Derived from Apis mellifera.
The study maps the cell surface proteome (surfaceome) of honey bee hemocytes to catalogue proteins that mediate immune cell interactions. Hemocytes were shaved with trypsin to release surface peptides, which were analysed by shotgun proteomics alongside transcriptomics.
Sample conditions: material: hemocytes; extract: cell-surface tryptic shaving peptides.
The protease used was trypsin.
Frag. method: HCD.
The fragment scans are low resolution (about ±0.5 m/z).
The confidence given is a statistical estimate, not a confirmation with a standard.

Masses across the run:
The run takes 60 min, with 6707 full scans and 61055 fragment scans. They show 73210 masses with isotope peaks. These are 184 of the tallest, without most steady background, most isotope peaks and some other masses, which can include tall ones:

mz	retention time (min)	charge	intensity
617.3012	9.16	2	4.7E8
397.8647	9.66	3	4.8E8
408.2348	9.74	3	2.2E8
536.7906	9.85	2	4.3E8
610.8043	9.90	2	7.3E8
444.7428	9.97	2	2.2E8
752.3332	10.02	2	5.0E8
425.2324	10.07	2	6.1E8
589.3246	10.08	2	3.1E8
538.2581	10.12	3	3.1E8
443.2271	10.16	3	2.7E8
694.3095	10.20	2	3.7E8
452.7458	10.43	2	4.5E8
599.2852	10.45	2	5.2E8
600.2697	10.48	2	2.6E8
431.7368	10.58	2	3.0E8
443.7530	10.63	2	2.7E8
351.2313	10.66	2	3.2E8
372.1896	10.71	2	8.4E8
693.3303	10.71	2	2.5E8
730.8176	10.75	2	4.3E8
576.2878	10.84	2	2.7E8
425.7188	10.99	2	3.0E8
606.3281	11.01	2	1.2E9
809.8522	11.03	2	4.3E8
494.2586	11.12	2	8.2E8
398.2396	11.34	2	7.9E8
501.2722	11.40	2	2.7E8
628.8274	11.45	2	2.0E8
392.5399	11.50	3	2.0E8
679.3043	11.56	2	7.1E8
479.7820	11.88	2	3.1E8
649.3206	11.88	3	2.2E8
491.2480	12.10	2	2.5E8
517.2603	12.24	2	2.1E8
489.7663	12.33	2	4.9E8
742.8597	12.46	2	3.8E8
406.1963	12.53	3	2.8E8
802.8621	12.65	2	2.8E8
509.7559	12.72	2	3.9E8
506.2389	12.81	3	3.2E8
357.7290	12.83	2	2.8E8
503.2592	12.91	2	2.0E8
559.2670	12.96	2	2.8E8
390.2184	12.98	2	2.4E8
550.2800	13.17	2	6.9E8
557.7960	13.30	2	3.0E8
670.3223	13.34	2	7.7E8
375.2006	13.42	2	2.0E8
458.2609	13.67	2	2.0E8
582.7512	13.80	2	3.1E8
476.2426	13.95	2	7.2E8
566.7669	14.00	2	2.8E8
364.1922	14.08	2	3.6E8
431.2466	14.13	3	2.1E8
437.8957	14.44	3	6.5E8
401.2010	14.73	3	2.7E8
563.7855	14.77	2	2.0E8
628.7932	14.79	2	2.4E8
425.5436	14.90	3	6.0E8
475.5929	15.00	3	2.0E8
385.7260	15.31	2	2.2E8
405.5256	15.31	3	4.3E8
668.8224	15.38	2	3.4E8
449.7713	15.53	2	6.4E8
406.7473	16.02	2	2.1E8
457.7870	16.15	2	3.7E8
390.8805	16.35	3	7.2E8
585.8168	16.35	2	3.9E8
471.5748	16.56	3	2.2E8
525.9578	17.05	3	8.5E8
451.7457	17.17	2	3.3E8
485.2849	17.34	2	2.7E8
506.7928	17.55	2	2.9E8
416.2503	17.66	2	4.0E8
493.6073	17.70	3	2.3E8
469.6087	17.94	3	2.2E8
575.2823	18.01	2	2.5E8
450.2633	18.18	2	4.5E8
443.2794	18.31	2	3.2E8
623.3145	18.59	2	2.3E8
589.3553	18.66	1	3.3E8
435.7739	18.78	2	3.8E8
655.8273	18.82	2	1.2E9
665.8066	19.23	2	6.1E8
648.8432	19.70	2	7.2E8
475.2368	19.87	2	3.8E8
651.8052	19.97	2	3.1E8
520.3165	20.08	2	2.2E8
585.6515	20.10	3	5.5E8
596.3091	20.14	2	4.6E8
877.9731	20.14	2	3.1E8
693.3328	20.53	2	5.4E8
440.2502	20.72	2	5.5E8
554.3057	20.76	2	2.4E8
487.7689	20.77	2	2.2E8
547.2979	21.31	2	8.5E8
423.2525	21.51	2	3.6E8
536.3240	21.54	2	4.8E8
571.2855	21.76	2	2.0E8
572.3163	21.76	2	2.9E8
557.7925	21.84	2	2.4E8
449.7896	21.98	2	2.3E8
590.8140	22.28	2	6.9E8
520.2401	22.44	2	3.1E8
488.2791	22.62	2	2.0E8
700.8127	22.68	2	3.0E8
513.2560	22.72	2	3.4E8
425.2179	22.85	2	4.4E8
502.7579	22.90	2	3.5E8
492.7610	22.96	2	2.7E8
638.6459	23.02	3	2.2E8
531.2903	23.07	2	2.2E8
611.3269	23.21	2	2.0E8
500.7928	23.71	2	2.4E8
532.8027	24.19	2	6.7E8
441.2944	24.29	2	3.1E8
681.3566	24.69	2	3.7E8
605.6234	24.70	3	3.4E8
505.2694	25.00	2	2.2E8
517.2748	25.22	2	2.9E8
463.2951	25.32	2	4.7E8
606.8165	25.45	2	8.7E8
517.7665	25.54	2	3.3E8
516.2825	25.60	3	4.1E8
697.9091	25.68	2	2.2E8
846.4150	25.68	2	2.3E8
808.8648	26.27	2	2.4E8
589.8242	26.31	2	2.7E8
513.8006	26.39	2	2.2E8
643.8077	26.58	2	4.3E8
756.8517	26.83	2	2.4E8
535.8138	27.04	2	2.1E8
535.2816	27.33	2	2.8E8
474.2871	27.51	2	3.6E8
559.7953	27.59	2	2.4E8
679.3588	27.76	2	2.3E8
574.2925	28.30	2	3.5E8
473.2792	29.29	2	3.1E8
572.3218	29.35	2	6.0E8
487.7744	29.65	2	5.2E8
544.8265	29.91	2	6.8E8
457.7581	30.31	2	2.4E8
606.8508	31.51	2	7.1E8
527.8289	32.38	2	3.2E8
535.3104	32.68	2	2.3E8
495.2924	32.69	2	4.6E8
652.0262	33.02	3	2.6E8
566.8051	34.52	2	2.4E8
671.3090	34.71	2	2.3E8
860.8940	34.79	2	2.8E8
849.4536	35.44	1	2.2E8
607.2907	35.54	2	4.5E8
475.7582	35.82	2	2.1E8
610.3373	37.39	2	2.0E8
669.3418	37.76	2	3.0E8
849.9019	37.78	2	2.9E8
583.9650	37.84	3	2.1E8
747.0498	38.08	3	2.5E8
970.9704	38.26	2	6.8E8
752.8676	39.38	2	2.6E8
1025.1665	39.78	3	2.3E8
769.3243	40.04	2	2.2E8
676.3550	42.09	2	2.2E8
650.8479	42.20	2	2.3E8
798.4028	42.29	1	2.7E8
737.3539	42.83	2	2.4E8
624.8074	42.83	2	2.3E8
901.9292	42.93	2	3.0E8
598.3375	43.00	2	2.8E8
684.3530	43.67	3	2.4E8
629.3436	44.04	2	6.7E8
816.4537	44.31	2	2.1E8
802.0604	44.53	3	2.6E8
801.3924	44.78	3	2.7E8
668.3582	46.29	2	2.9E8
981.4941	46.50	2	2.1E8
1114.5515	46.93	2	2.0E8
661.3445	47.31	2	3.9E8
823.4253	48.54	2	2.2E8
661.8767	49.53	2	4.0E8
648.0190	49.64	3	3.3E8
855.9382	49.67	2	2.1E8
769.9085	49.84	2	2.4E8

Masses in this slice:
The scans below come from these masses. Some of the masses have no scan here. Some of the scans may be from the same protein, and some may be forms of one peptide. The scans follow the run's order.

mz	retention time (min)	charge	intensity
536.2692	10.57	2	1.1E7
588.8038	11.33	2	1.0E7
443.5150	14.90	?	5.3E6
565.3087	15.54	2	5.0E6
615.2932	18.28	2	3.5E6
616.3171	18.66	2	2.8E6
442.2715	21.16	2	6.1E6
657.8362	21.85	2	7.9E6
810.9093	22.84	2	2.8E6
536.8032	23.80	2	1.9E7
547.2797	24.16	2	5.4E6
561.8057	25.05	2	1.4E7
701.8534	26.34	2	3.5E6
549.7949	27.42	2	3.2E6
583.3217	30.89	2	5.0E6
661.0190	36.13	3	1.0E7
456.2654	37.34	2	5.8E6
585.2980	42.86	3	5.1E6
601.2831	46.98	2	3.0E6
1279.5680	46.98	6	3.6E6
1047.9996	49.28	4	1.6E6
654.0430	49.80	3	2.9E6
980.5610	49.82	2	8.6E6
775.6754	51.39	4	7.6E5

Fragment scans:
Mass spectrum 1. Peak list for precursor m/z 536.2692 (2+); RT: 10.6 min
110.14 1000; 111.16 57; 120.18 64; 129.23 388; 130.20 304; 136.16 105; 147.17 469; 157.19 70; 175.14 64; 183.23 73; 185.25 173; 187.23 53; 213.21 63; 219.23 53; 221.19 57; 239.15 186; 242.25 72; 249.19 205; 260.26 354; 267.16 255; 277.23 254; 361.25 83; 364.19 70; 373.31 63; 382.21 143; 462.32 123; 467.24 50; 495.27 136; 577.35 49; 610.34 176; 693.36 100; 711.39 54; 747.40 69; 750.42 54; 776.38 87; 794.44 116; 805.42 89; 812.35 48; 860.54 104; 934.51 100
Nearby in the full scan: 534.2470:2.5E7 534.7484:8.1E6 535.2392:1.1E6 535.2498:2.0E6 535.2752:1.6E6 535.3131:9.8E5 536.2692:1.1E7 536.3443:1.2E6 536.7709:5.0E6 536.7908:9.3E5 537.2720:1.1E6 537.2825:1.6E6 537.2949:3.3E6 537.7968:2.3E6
What it could be: {"HEDIDTTLK": 0.99}
Protein: Prosaposin isoform X1 (408808, A0A7M7GQ60)
Labelled peaks:
  147.17 y1
  260.26 y2
  361.25 y3
  462.32 y4
  577.35 y5
  805.42 y7
  934.51 y8
  267.16 b2
  382.21 b3
  495.27 b4
  610.34 b5
  711.39 b6
  812.35 b7
  129.23 y1-H2O
  242.25 y2-H2O
  249.19 b2-H2O
  364.19 b3-H2O
  693.36 b6-H2O
  794.44 b7-H2O
  239.15 a2
  467.24 a4

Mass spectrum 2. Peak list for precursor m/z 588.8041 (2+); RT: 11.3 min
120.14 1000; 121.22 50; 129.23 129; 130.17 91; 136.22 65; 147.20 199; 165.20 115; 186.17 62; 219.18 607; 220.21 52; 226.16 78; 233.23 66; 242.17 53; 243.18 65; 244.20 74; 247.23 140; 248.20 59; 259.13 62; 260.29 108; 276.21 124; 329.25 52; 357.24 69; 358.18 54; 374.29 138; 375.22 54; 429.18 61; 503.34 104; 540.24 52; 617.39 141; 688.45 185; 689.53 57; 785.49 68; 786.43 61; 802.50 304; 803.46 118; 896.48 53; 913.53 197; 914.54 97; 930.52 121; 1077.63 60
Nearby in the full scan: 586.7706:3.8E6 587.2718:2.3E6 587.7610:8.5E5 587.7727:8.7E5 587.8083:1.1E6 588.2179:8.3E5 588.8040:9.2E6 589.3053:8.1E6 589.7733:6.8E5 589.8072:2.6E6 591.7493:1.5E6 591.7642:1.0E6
What it could be: {"VFQNANENLK": 0.99}
Protein: Prosaposin isoform X1 (408808, A0A7M7GQ60)
Labelled peaks:
  147.20 y1
  260.29 y2
  374.29 y3
  503.34 y4
  617.39 y5
  688.45 y6
  802.50 y7
  930.52 y8
  1077.63 y9
  247.23 b2
  803.46 b7
  129.23 y1-H2O
  242.17 y2-H2O
  243.18 y2-NH3
  913.53 y8-NH3
  219.18 a2
  120.14 Imm-F
  689.53 y6 isotope
  914.54 y8-NH3 isotope

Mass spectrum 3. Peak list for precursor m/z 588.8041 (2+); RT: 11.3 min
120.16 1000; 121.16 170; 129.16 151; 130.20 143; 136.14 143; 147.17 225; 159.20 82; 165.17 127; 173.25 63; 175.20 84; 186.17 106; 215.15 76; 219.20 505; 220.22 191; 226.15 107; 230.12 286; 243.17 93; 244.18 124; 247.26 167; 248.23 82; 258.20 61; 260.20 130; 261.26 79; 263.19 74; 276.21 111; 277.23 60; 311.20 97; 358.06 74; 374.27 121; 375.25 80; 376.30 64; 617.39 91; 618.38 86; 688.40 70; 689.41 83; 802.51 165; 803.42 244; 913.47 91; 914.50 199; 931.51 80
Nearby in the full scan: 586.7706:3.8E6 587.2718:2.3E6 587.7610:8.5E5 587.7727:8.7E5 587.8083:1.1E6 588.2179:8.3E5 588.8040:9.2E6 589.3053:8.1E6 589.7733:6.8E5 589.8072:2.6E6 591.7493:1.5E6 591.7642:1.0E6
The same precursor as scan 2 and at about the same time. The peaks in common include that scan's b2, b7, y1, y2, y3, y5, y6 and y7.
What it could be: {"VFQNANENLK": 0.99}
Protein: Prosaposin isoform X1 (408808, A0A7M7GQ60)
Labelled peaks:
  147.17 y1
  260.20 y2
  374.27 y3
  617.39 y5
  688.40 y6
  802.51 y7
  247.26 b2
  375.25 b3
  803.42 b7
  129.16 y1-H2O
  243.17 y2-NH3
  913.47 y8-NH3
  219.20 a2
  120.16 Imm-F

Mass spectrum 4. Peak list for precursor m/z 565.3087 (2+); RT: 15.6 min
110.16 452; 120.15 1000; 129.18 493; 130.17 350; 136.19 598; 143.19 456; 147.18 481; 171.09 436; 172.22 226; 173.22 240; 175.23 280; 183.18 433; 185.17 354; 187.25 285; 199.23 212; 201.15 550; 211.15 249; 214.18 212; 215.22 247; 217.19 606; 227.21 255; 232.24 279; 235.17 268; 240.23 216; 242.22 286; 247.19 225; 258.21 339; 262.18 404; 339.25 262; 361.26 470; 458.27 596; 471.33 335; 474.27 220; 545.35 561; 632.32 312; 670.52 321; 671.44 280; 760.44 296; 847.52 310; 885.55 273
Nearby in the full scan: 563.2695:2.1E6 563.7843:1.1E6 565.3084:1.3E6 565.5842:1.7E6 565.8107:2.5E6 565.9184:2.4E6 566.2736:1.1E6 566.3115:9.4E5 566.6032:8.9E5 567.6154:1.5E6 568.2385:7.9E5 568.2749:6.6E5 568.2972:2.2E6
What it could be: {"EVQEVAIVDK": 0.99}
Protein: Transcription initiation factor IIA subunit 2 (550665, A0A7M7R745)
Labelled peaks:
  147.18 y1
  262.18 y2
  361.26 y3
  474.27 y4
  545.35 y5
  129.18 y1-H2O
  211.15 b2-H2O
  339.25 b3-H2O
  201.15 a2

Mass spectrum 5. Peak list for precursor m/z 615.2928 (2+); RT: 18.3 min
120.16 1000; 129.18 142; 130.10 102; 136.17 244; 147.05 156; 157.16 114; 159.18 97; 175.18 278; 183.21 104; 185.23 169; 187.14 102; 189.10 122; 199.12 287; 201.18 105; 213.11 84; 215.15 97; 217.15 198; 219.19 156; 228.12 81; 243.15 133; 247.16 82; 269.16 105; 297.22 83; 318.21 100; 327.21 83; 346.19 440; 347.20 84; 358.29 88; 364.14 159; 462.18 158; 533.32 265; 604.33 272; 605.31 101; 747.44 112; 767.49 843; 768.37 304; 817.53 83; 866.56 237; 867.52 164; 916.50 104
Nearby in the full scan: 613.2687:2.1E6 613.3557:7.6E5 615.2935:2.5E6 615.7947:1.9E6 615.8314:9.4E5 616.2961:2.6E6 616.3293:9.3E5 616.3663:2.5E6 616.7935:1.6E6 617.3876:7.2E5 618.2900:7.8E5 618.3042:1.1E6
What it could be: {"DTFVYAASAER": 0.99}
Protein: Mitochondrial-processing peptidase subunit alpha (LOC552175, A0A7M7L5B1)
Labelled peaks:
  175.18 y1
  462.18 y4
  533.32 y5
  604.33 y6
  767.49 y7
  866.56 y8
  217.15 b2
  364.14 b3
  157.16 y1-H2O
  199.12 b2-H2O
  346.19 b3-H2O
  189.10 a2
  120.16 Imm-F
  136.17 Imm-Y
  605.31 y6 isotope
  867.52 y8 isotope

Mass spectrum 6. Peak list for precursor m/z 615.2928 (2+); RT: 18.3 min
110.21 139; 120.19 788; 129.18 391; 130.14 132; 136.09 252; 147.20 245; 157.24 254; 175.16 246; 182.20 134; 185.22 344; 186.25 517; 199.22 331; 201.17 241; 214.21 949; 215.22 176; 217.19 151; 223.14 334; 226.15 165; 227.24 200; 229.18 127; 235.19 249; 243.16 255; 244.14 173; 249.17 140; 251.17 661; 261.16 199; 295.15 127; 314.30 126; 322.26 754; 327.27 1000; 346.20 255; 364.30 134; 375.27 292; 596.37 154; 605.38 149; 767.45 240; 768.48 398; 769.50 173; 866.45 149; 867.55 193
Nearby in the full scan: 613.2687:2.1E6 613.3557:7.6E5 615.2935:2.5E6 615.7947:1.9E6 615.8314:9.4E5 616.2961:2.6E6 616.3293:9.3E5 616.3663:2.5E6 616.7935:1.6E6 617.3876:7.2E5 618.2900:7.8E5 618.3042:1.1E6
Same precursor as scan 5 and at about the same time. The peaks in common include scan 5's b2, b3, y1, y7 and y8.
What it could be: {"DTFVYAASAER": 0.98}
Protein: Mitochondrial-processing peptidase subunit alpha (LOC552175, A0A7M7L5B1)
Labelled peaks:
  175.16 y1
  375.27 y3
  767.45 y7
  866.45 y8
  217.19 b2
  364.30 b3
  768.48 b7
  157.24 y1-H2O
  199.22 b2-H2O
  346.20 b3-H2O
  120.19 Imm-F
  136.09 Imm-Y
  769.50 b7 isotope

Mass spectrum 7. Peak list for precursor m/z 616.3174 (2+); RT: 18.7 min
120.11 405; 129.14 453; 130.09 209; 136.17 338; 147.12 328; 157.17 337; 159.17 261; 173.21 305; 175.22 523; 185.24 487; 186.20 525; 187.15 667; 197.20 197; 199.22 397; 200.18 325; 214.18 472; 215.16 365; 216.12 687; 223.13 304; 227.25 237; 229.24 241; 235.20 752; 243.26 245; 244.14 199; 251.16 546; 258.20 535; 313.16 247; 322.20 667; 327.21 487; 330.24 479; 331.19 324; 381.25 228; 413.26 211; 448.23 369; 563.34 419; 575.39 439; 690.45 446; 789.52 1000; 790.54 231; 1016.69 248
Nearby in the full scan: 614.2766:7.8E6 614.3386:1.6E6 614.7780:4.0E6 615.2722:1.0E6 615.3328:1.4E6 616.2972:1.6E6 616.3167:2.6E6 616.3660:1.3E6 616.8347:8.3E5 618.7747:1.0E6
What it could be: {"TNNIVDSELAR": 0.99}
Protein: Mitochondrial-processing peptidase subunit alpha (LOC552175, A0A7M7L5B1)
Labelled peaks:
  175.22 y1
  575.39 y5
  690.45 y6
  789.52 y7
  1016.69 y9
  216.12 b2
  330.24 b3
  157.17 y1-H2O
  229.24 y2-NH3
  313.16 b3-NH3
  790.54 y7 isotope

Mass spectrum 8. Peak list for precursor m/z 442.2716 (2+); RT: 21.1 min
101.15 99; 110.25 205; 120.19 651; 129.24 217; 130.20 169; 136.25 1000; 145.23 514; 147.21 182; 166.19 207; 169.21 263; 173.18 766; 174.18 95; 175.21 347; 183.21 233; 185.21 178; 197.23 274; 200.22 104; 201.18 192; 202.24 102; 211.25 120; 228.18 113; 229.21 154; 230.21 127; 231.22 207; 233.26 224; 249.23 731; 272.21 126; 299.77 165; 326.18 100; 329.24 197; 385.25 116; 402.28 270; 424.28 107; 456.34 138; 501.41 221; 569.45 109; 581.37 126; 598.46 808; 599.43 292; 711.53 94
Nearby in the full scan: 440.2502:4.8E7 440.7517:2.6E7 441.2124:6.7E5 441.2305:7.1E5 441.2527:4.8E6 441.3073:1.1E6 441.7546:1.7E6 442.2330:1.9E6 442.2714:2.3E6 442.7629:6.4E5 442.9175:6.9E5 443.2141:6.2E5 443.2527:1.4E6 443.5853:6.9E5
What it could be: {"TALPVLNR": 0.99}
Protein: Importin subunit alpha (LOC727561, A0A7M7MRM3)
Labelled peaks:
  175.21 y1
  402.28 y3
  501.41 y4
  598.46 y5
  299.77 y5++
  711.53 y6
  173.18 b2
  272.21 y2-NH3
  385.25 y3-NH3
  581.37 y5-NH3
  145.23 a2
  599.43 y5 isotope

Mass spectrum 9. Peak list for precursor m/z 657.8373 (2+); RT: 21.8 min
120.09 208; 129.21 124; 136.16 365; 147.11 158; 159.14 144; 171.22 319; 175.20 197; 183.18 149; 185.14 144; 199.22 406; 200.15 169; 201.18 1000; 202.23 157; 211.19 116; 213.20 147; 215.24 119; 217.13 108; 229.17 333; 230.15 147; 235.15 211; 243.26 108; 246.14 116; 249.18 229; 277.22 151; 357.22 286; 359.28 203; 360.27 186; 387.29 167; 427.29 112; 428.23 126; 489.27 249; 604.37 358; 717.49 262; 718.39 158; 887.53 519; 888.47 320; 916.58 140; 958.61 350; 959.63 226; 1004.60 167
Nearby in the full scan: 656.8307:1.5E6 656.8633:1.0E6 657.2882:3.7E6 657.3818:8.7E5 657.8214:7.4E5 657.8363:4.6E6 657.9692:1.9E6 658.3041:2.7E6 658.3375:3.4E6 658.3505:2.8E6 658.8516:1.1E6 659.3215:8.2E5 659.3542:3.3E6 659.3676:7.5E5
What it could be: {"DIQAGLIDEQGR": 0.99}
Protein: Mitochondrial-processing peptidase subunit alpha (LOC552175, A0A7M7L5B1)
Labelled peaks:
  175.20 y1
  360.27 y3
  489.27 y4
  604.37 y5
  717.49 y6
  359.28 y6++
  887.53 y8
  958.61 y9
  229.17 b2
  357.22 b3
  428.23 b4
  215.24 y2-NH3
  211.19 b2-H2O
  201.18 a2
  718.39 y6 isotope
  888.47 y8 isotope
  959.63 y9 isotope

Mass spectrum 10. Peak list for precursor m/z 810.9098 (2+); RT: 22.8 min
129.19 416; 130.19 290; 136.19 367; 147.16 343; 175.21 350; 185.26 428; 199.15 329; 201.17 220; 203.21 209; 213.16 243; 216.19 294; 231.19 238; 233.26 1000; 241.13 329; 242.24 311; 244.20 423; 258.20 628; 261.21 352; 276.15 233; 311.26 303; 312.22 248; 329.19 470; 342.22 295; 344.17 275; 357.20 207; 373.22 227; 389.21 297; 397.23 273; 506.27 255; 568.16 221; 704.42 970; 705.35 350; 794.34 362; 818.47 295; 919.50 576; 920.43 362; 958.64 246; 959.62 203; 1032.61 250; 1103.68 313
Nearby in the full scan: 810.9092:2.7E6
What it could be: {"FIQEAITNPTTEEK": 0.99}
Protein: Prosaposin isoform X1 (408808, A0A7M7GQ60)
Labelled peaks:
  147.16 y1
  276.15 y2
  506.27 y4
  704.42 y6
  818.47 y7
  919.50 y8
  1032.61 y9
  1103.68 y10
  261.21 b2
  389.21 b3
  129.19 y1-H2O
  233.26 a2
  705.35 y6 isotope
  920.43 y8 isotope

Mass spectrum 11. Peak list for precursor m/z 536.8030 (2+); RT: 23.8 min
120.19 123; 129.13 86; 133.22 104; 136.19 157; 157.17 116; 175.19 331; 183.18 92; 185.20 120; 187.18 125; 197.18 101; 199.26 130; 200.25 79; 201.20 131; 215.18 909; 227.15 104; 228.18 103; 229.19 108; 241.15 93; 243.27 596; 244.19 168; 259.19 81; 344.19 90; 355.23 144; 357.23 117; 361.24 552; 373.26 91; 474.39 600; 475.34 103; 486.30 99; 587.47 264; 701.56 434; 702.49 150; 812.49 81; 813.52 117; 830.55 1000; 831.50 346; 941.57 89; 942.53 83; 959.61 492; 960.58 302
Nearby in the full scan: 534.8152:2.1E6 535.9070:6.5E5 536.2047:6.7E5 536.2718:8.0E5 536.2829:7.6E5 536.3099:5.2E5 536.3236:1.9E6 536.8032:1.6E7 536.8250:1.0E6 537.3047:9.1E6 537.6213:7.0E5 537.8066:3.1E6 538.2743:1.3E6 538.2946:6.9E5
What it could be: {"IEENLISVR": 0.99}
Protein: Mitochondrial-processing peptidase subunit alpha (LOC552175, A0A7M7L5B1)
Labelled peaks:
  175.19 y1
  361.24 y3
  474.39 y4
  587.47 y5
  701.56 y6
  830.55 y7
  959.61 y8
  243.27 b2
  486.30 b4
  157.17 y1-H2O
  812.49 y7-H2O
  813.52 y7-NH3
  941.57 y8-H2O
  355.23 b3-NH3
  215.18 a2
  344.19 a3 or y3-NH3
  475.34 y4 isotope
  702.49 y6 isotope
  831.50 y7 isotope
  960.58 y8 isotope

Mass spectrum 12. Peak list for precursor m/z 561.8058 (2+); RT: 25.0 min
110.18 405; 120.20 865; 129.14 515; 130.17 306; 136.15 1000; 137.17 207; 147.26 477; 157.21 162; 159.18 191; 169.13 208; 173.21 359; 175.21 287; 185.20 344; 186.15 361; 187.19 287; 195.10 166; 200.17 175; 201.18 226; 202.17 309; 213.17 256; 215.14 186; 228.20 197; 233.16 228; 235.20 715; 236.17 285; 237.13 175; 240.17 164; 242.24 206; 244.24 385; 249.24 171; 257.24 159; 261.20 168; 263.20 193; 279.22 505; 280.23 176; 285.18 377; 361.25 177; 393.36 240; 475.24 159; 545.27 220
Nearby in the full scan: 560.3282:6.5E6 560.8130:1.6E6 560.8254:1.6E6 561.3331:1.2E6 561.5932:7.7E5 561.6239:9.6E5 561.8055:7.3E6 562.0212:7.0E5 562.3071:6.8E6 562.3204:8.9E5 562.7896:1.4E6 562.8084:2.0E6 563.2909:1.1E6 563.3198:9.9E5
What it could be: no reliable match

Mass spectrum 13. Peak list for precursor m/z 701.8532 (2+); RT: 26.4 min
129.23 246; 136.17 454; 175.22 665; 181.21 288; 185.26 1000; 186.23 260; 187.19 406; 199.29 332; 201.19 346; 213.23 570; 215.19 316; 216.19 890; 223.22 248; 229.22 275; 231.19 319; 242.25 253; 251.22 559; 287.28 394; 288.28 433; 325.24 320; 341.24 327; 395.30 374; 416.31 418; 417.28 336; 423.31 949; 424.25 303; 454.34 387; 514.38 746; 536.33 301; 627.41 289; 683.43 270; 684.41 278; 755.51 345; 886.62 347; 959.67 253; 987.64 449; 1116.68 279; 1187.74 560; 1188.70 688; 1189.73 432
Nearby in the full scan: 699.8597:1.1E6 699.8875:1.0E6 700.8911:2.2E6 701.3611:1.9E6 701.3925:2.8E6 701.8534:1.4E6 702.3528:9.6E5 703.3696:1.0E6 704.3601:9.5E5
What it could be: {"SQAETMQLPIER": 0.99}
Protein: Prosaposin isoform X1 (408808, A0A7M7GQ60)
Labelled peaks:
  175.22 y1
  514.38 y4
  627.41 y5
  755.51 y6
  886.62 y7
  987.64 y8
  1116.68 y9
  1187.74 y10
  216.19 b2
  287.28 b3
  416.31 b4

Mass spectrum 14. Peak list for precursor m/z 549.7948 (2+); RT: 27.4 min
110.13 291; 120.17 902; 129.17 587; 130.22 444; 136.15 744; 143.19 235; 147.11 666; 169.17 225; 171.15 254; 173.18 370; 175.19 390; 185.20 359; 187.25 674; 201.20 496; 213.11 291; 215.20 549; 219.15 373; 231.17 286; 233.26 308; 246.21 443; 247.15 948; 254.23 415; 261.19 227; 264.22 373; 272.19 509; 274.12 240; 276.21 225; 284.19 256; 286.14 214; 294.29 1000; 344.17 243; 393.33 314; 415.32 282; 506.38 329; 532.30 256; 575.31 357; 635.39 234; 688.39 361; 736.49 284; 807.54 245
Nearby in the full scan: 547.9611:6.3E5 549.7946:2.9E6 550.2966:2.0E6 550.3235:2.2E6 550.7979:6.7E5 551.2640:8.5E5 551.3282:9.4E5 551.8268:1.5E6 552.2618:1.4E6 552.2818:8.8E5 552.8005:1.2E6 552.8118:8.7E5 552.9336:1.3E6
What it could be: {"QYATELVFK": 0.99}
Protein: Phosphatidylinositol glycan anchor biosynthesis class U protein (LOC724943, A0A7M7FZ71)
Labelled peaks:
  147.11 y1
  294.29 y2
  393.33 y3
  506.38 y4
  635.39 y5
  736.49 y6
  807.54 y7
  129.17 y1-H2O
  276.21 y2-H2O
  274.12 b2-H2O
  575.31 b5-H2O
  688.39 b6-H2O
  264.22 a2
  120.17 Imm-F
  136.15 Imm-Y

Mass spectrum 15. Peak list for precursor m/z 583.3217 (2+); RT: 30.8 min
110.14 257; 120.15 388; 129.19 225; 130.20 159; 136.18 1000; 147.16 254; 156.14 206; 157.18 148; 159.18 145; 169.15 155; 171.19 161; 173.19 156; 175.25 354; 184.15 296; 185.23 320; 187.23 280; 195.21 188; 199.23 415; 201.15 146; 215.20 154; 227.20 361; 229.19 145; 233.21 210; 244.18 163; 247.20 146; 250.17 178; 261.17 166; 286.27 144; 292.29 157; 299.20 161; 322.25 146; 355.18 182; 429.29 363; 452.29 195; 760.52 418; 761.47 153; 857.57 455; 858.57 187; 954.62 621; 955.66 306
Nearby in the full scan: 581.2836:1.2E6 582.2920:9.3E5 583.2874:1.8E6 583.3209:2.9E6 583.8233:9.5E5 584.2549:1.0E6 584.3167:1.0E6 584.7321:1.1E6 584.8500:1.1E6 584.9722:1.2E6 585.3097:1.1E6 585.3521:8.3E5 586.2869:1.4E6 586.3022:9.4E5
What it could be: {"NPPPPFEIVR": 0.85}
Protein: Importin subunit alpha (LOC727561, A0A7M7MRM3)
Labelled peaks:
  175.25 y1
  760.52 y6
  857.57 y7
  429.29 y7++
  954.62 y8
  195.21 b2-NH3
  292.29 b3-NH3
  184.15 a2
  120.15 Imm-F
  858.57 y7 isotope
  955.66 y8 isotope

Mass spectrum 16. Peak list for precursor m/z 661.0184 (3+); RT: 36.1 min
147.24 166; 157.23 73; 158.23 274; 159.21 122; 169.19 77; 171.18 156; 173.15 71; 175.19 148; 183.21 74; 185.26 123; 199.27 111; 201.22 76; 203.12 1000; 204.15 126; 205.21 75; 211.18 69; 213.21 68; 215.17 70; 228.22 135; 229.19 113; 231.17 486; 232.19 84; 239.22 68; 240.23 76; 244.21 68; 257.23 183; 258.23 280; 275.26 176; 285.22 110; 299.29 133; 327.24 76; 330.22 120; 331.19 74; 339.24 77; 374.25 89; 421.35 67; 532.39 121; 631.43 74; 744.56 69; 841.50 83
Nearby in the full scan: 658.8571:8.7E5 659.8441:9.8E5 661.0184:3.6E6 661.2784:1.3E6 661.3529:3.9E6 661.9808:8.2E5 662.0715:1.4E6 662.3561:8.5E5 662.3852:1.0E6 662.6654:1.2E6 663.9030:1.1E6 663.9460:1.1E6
What it could be: {"MVVAGVGIEHEDLVSAVQK": 0.90}
Protein: Mitochondrial-processing peptidase subunit alpha (LOC552175, A0A7M7L5B1)
Labelled peaks:
  147.24 y1
  275.26 y2
  374.25 y3
  532.39 y5
  631.43 y6
  744.56 y7
  231.17 b2
  330.22 b3
  257.23 y2-H2O
  258.23 y2-NH3
  841.50 y8-H2O
  213.21 b2-H2O
  203.12 a2

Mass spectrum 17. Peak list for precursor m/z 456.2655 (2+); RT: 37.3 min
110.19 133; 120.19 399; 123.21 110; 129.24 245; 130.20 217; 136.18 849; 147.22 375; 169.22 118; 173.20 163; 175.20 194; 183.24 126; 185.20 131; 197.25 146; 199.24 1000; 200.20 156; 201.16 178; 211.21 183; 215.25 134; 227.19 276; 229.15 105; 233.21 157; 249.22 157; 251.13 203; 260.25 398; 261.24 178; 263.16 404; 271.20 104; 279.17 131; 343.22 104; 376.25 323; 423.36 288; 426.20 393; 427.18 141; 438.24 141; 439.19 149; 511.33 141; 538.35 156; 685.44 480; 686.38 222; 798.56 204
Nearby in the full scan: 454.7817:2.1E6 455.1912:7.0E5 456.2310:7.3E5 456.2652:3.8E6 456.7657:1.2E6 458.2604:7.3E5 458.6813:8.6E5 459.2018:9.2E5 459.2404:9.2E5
What it could be: {"ILFDYLK": 0.99}
Protein: Mitochondrial-processing peptidase subunit alpha (LOC552175, A0A7M7L5B1)
Labelled peaks:
  147.22 y1
  260.25 y2
  423.36 y3
  538.35 y4
  685.44 y5
  343.22 y5++
  798.56 y6
  227.19 b2
  129.24 y1-H2O
  199.24 a2
  120.19 Imm-F
  136.18 Imm-Y
  686.38 y5 isotope

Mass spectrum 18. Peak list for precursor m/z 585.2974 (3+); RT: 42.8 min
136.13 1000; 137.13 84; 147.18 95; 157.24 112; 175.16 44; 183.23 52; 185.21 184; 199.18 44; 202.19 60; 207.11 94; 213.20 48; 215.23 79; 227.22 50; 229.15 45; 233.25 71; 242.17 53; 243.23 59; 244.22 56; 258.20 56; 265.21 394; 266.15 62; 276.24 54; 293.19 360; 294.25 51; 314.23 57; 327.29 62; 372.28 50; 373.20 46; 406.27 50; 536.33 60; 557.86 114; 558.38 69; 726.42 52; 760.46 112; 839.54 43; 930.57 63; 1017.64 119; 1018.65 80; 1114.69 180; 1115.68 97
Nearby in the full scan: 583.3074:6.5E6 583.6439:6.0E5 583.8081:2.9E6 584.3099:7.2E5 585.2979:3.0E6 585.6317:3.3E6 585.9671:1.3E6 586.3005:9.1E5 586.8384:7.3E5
What it could be: {"YEIAYPSGISHFLEK": 0.99}
Protein: Mitochondrial-processing peptidase subunit alpha (LOC552175, A0A7M7L5B1)
Labelled peaks:
  147.18 y1
  276.24 y2
  536.33 y4
  760.46 y6
  930.57 y8
  1017.64 y9
  1114.69 y10
  557.86 y10++
  293.19 b2
  406.27 b3
  258.20 y2-H2O
  265.21 a2
  136.13 Imm-Y
  1018.65 y9 isotope
  1115.68 y10 isotope

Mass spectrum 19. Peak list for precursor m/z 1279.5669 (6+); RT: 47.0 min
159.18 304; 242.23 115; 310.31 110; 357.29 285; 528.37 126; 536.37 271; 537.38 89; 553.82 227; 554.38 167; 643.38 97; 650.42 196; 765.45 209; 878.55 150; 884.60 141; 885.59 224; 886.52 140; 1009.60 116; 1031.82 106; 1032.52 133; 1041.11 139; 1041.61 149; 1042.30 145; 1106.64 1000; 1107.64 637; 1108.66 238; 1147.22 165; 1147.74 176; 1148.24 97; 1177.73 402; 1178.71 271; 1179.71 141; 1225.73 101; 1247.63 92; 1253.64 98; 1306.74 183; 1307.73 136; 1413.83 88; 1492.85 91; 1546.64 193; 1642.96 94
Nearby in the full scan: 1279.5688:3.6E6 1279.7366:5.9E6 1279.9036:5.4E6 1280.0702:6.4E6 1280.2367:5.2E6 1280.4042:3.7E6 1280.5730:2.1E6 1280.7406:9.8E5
What it could be: unidentified

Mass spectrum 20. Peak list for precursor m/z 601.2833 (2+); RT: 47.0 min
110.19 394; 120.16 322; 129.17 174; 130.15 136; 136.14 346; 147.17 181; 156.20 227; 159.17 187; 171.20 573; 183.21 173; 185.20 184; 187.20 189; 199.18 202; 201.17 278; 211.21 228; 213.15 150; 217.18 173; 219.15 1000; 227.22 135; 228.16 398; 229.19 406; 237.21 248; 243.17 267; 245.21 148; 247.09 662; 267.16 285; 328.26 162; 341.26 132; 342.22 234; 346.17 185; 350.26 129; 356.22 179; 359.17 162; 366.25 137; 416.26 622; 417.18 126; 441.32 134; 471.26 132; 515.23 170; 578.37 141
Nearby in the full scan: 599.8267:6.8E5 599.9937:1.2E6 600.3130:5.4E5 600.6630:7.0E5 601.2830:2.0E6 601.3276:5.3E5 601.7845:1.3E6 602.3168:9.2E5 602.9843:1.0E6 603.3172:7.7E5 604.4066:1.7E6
What it could be: {"DMVEVIVHEM": 0.45}
Protein: Mitochondrial-processing peptidase subunit alpha (LOC552175, A0A7M7L5B1), if the peptide is right
Labelled peaks:
  416.26 y3
  515.23 y4
  247.09 b2
  346.17 b3
  229.19 b2-H2O
  328.26 b3-H2O
  219.15 a2
  110.19 Imm-H
  417.18 y3 isotope

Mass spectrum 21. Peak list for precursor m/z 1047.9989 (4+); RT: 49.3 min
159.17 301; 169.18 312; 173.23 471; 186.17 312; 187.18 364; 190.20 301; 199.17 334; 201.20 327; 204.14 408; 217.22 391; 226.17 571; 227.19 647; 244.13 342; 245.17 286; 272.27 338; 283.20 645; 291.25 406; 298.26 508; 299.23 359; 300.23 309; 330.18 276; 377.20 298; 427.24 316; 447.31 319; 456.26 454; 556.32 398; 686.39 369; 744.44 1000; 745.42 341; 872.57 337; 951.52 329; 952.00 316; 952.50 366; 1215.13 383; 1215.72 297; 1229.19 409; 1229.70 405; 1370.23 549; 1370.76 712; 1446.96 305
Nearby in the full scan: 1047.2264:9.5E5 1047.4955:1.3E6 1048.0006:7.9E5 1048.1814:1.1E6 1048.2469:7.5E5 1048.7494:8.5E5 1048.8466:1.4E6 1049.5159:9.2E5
What it could be: {"ATAMIDNFFSEPEAEESTLTTPTAADGQLEFKPAETAQK selected as M+2": 0.60}
Protein: Importin subunit alpha (LOC727561, A0A7M7MRM3), if the peptide is right
Labelled peaks:
  447.31 y4
  744.44 y7
  872.57 y8
  1446.96 y13
  951.52 y18++
  173.23 b2
  244.13 b3
  226.17 b3-H2O
  745.42 y7 isotope

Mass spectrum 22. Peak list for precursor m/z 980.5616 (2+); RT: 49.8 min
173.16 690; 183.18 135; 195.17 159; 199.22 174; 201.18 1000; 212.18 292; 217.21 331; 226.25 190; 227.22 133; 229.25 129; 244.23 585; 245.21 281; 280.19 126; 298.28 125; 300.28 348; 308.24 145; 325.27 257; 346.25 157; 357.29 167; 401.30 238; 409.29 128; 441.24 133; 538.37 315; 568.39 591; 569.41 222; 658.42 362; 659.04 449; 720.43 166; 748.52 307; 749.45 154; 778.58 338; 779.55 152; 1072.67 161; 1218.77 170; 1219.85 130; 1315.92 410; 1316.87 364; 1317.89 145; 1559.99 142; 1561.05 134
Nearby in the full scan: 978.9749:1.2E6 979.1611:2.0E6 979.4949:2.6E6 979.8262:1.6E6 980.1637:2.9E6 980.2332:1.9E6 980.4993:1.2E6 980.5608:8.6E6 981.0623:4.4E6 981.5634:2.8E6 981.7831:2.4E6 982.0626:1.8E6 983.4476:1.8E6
What it could be: {"SIVTPFPPLTEPIPNLPK": 0.99}
Protein: Mitochondrial-processing peptidase subunit alpha (LOC552175, A0A7M7L5B1)
Labelled peaks:
  244.23 y2
  357.29 y3
  568.39 y5
  778.58 y7
  1218.77 y11
  1315.92 y12
  658.42 y12++
  1559.99 y14
  201.18 b2
  300.28 b3
  401.30 b4
  226.25 y2-H2O
  183.18 b2-H2O
  173.16 a2
  569.41 y5 isotope
  779.55 y7 isotope
  1219.85 y11 isotope
  1316.87 y12 isotope
  1561.05 y14 isotope

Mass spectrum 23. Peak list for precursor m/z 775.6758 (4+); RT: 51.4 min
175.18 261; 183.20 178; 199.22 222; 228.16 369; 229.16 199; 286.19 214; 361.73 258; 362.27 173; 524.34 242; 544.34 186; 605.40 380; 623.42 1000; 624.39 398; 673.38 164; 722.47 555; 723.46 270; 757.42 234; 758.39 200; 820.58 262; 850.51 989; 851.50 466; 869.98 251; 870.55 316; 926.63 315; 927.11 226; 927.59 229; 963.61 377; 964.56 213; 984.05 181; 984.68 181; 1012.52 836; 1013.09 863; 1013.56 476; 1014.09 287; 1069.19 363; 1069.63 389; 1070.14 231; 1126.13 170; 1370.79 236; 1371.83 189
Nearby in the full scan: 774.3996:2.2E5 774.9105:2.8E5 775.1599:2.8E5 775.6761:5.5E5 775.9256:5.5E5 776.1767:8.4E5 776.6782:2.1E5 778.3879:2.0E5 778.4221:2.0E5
What it could be: {"HGLDTVVQILGDIVLRPQITEEEINAAR": 0.99}
Protein: Mitochondrial-processing peptidase subunit alpha (LOC552175, A0A7M7L5B1)
Labelled peaks:
  175.18 y1
  544.34 y5
  673.38 y6
  1370.79 y12
  820.58 y14++
  869.98 y15++
  926.63 y16++
  984.05 y17++
  1012.52 y18++
  1069.19 y19++
  524.34 b5
  623.42 b6
  722.47 b7
  361.73 b7++
  850.51 b8
  963.61 b9
  228.16 y2-H2O
  605.40 b6-H2O
  624.39 b6 isotope
  723.46 b7 isotope
  851.50 b8 isotope
  964.56 b9 isotope
  1371.83 y12 isotope

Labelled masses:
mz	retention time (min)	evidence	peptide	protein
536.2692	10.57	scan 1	HEDIDTTLK	Prosaposin isoform X1 (A0A7M7GQ60)
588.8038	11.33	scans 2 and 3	VFQNANENLK	Prosaposin isoform X1 (A0A7M7GQ60)
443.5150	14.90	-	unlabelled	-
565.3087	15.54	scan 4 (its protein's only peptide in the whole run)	EVQEVAIVDK	Transcription initiation factor IIA subunit 2 (A0A7M7R745) (rests on one peptide)
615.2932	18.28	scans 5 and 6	DTFVYAASAER	Mitochondrial-processing peptidase subunit alpha (A0A7M7L5B1)
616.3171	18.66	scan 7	TNNIVDSELAR	Mitochondrial-processing peptidase subunit alpha (A0A7M7L5B1)
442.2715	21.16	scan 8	TALPVLNR	Importin subunit alpha (A0A7M7MRM3)
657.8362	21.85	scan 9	DIQAGLIDEQGR	Mitochondrial-processing peptidase subunit alpha (A0A7M7L5B1)
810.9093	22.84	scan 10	FIQEAITNPTTEEK	Prosaposin isoform X1 (A0A7M7GQ60)
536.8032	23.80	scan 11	IEENLISVR	Mitochondrial-processing peptidase subunit alpha (A0A7M7L5B1)
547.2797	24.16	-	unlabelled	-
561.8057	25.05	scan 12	unlabelled	-
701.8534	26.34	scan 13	SQAETMQLPIER	Prosaposin isoform X1 (A0A7M7GQ60)
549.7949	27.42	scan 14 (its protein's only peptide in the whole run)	QYATELVFK	Phosphatidylinositol glycan anchor biosynthesis class U protein (A0A7M7FZ71) (rests on one peptide)
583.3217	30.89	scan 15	NPPPPFEIVR	Importin subunit alpha (A0A7M7MRM3)
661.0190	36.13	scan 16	MVVAGVGIEHEDLVSAVQK	Mitochondrial-processing peptidase subunit alpha (A0A7M7L5B1)
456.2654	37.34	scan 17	ILFDYLK	Mitochondrial-processing peptidase subunit alpha (A0A7M7L5B1)
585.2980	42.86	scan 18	YEIAYPSGISHFLEK	Mitochondrial-processing peptidase subunit alpha (A0A7M7L5B1)
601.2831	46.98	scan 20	DMVEVIVHEM (only a guess)	Mitochondrial-processing peptidase subunit alpha (A0A7M7L5B1), if the peptide is right
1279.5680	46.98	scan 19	unlabelled	-
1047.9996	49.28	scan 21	ATAMIDNFFSEPEAEESTLTTPTAADGQLEFKPAETAQK selected as M+2 (uncertain)	Importin subunit alpha (A0A7M7MRM3), if the peptide is right
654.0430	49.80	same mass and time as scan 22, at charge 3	SIVTPFPPLTEPIPNLPK	Mitochondrial-processing peptidase subunit alpha (A0A7M7L5B1)
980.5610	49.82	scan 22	SIVTPFPPLTEPIPNLPK	Mitochondrial-processing peptidase subunit alpha (A0A7M7L5B1)
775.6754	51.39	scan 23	HGLDTVVQILGDIVLRPQITEEEINAAR	Mitochondrial-processing peptidase subunit alpha (A0A7M7L5B1)

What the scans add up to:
- Scans 1, 2, 3, 10 and 13: 4 peptides of Prosaposin isoform X1 (408808, A0A7M7GQ60). These scans cover residues 266-274, 393-402, 411-422 and 450-463 of its 887 residues.
- Scans 5, 6, 7, 9, 11, 16, 17, 18, 22 and 23: 9 peptides of Mitochondrial-processing peptidase subunit alpha (LOC552175, A0A7M7L5B1). These scans cover residues 48-65, 111-125, 158-196, 248-254, 262-280, 294-302, 437-447 and 526-537 of its 549 residues. Scan 20 may belong here too.
- Scans 8 and 15: 2 peptides of Importin subunit alpha (LOC727561, A0A7M7MRM3). These scans cover residues 231-248 of its 520 residues. Scan 21 may belong here too.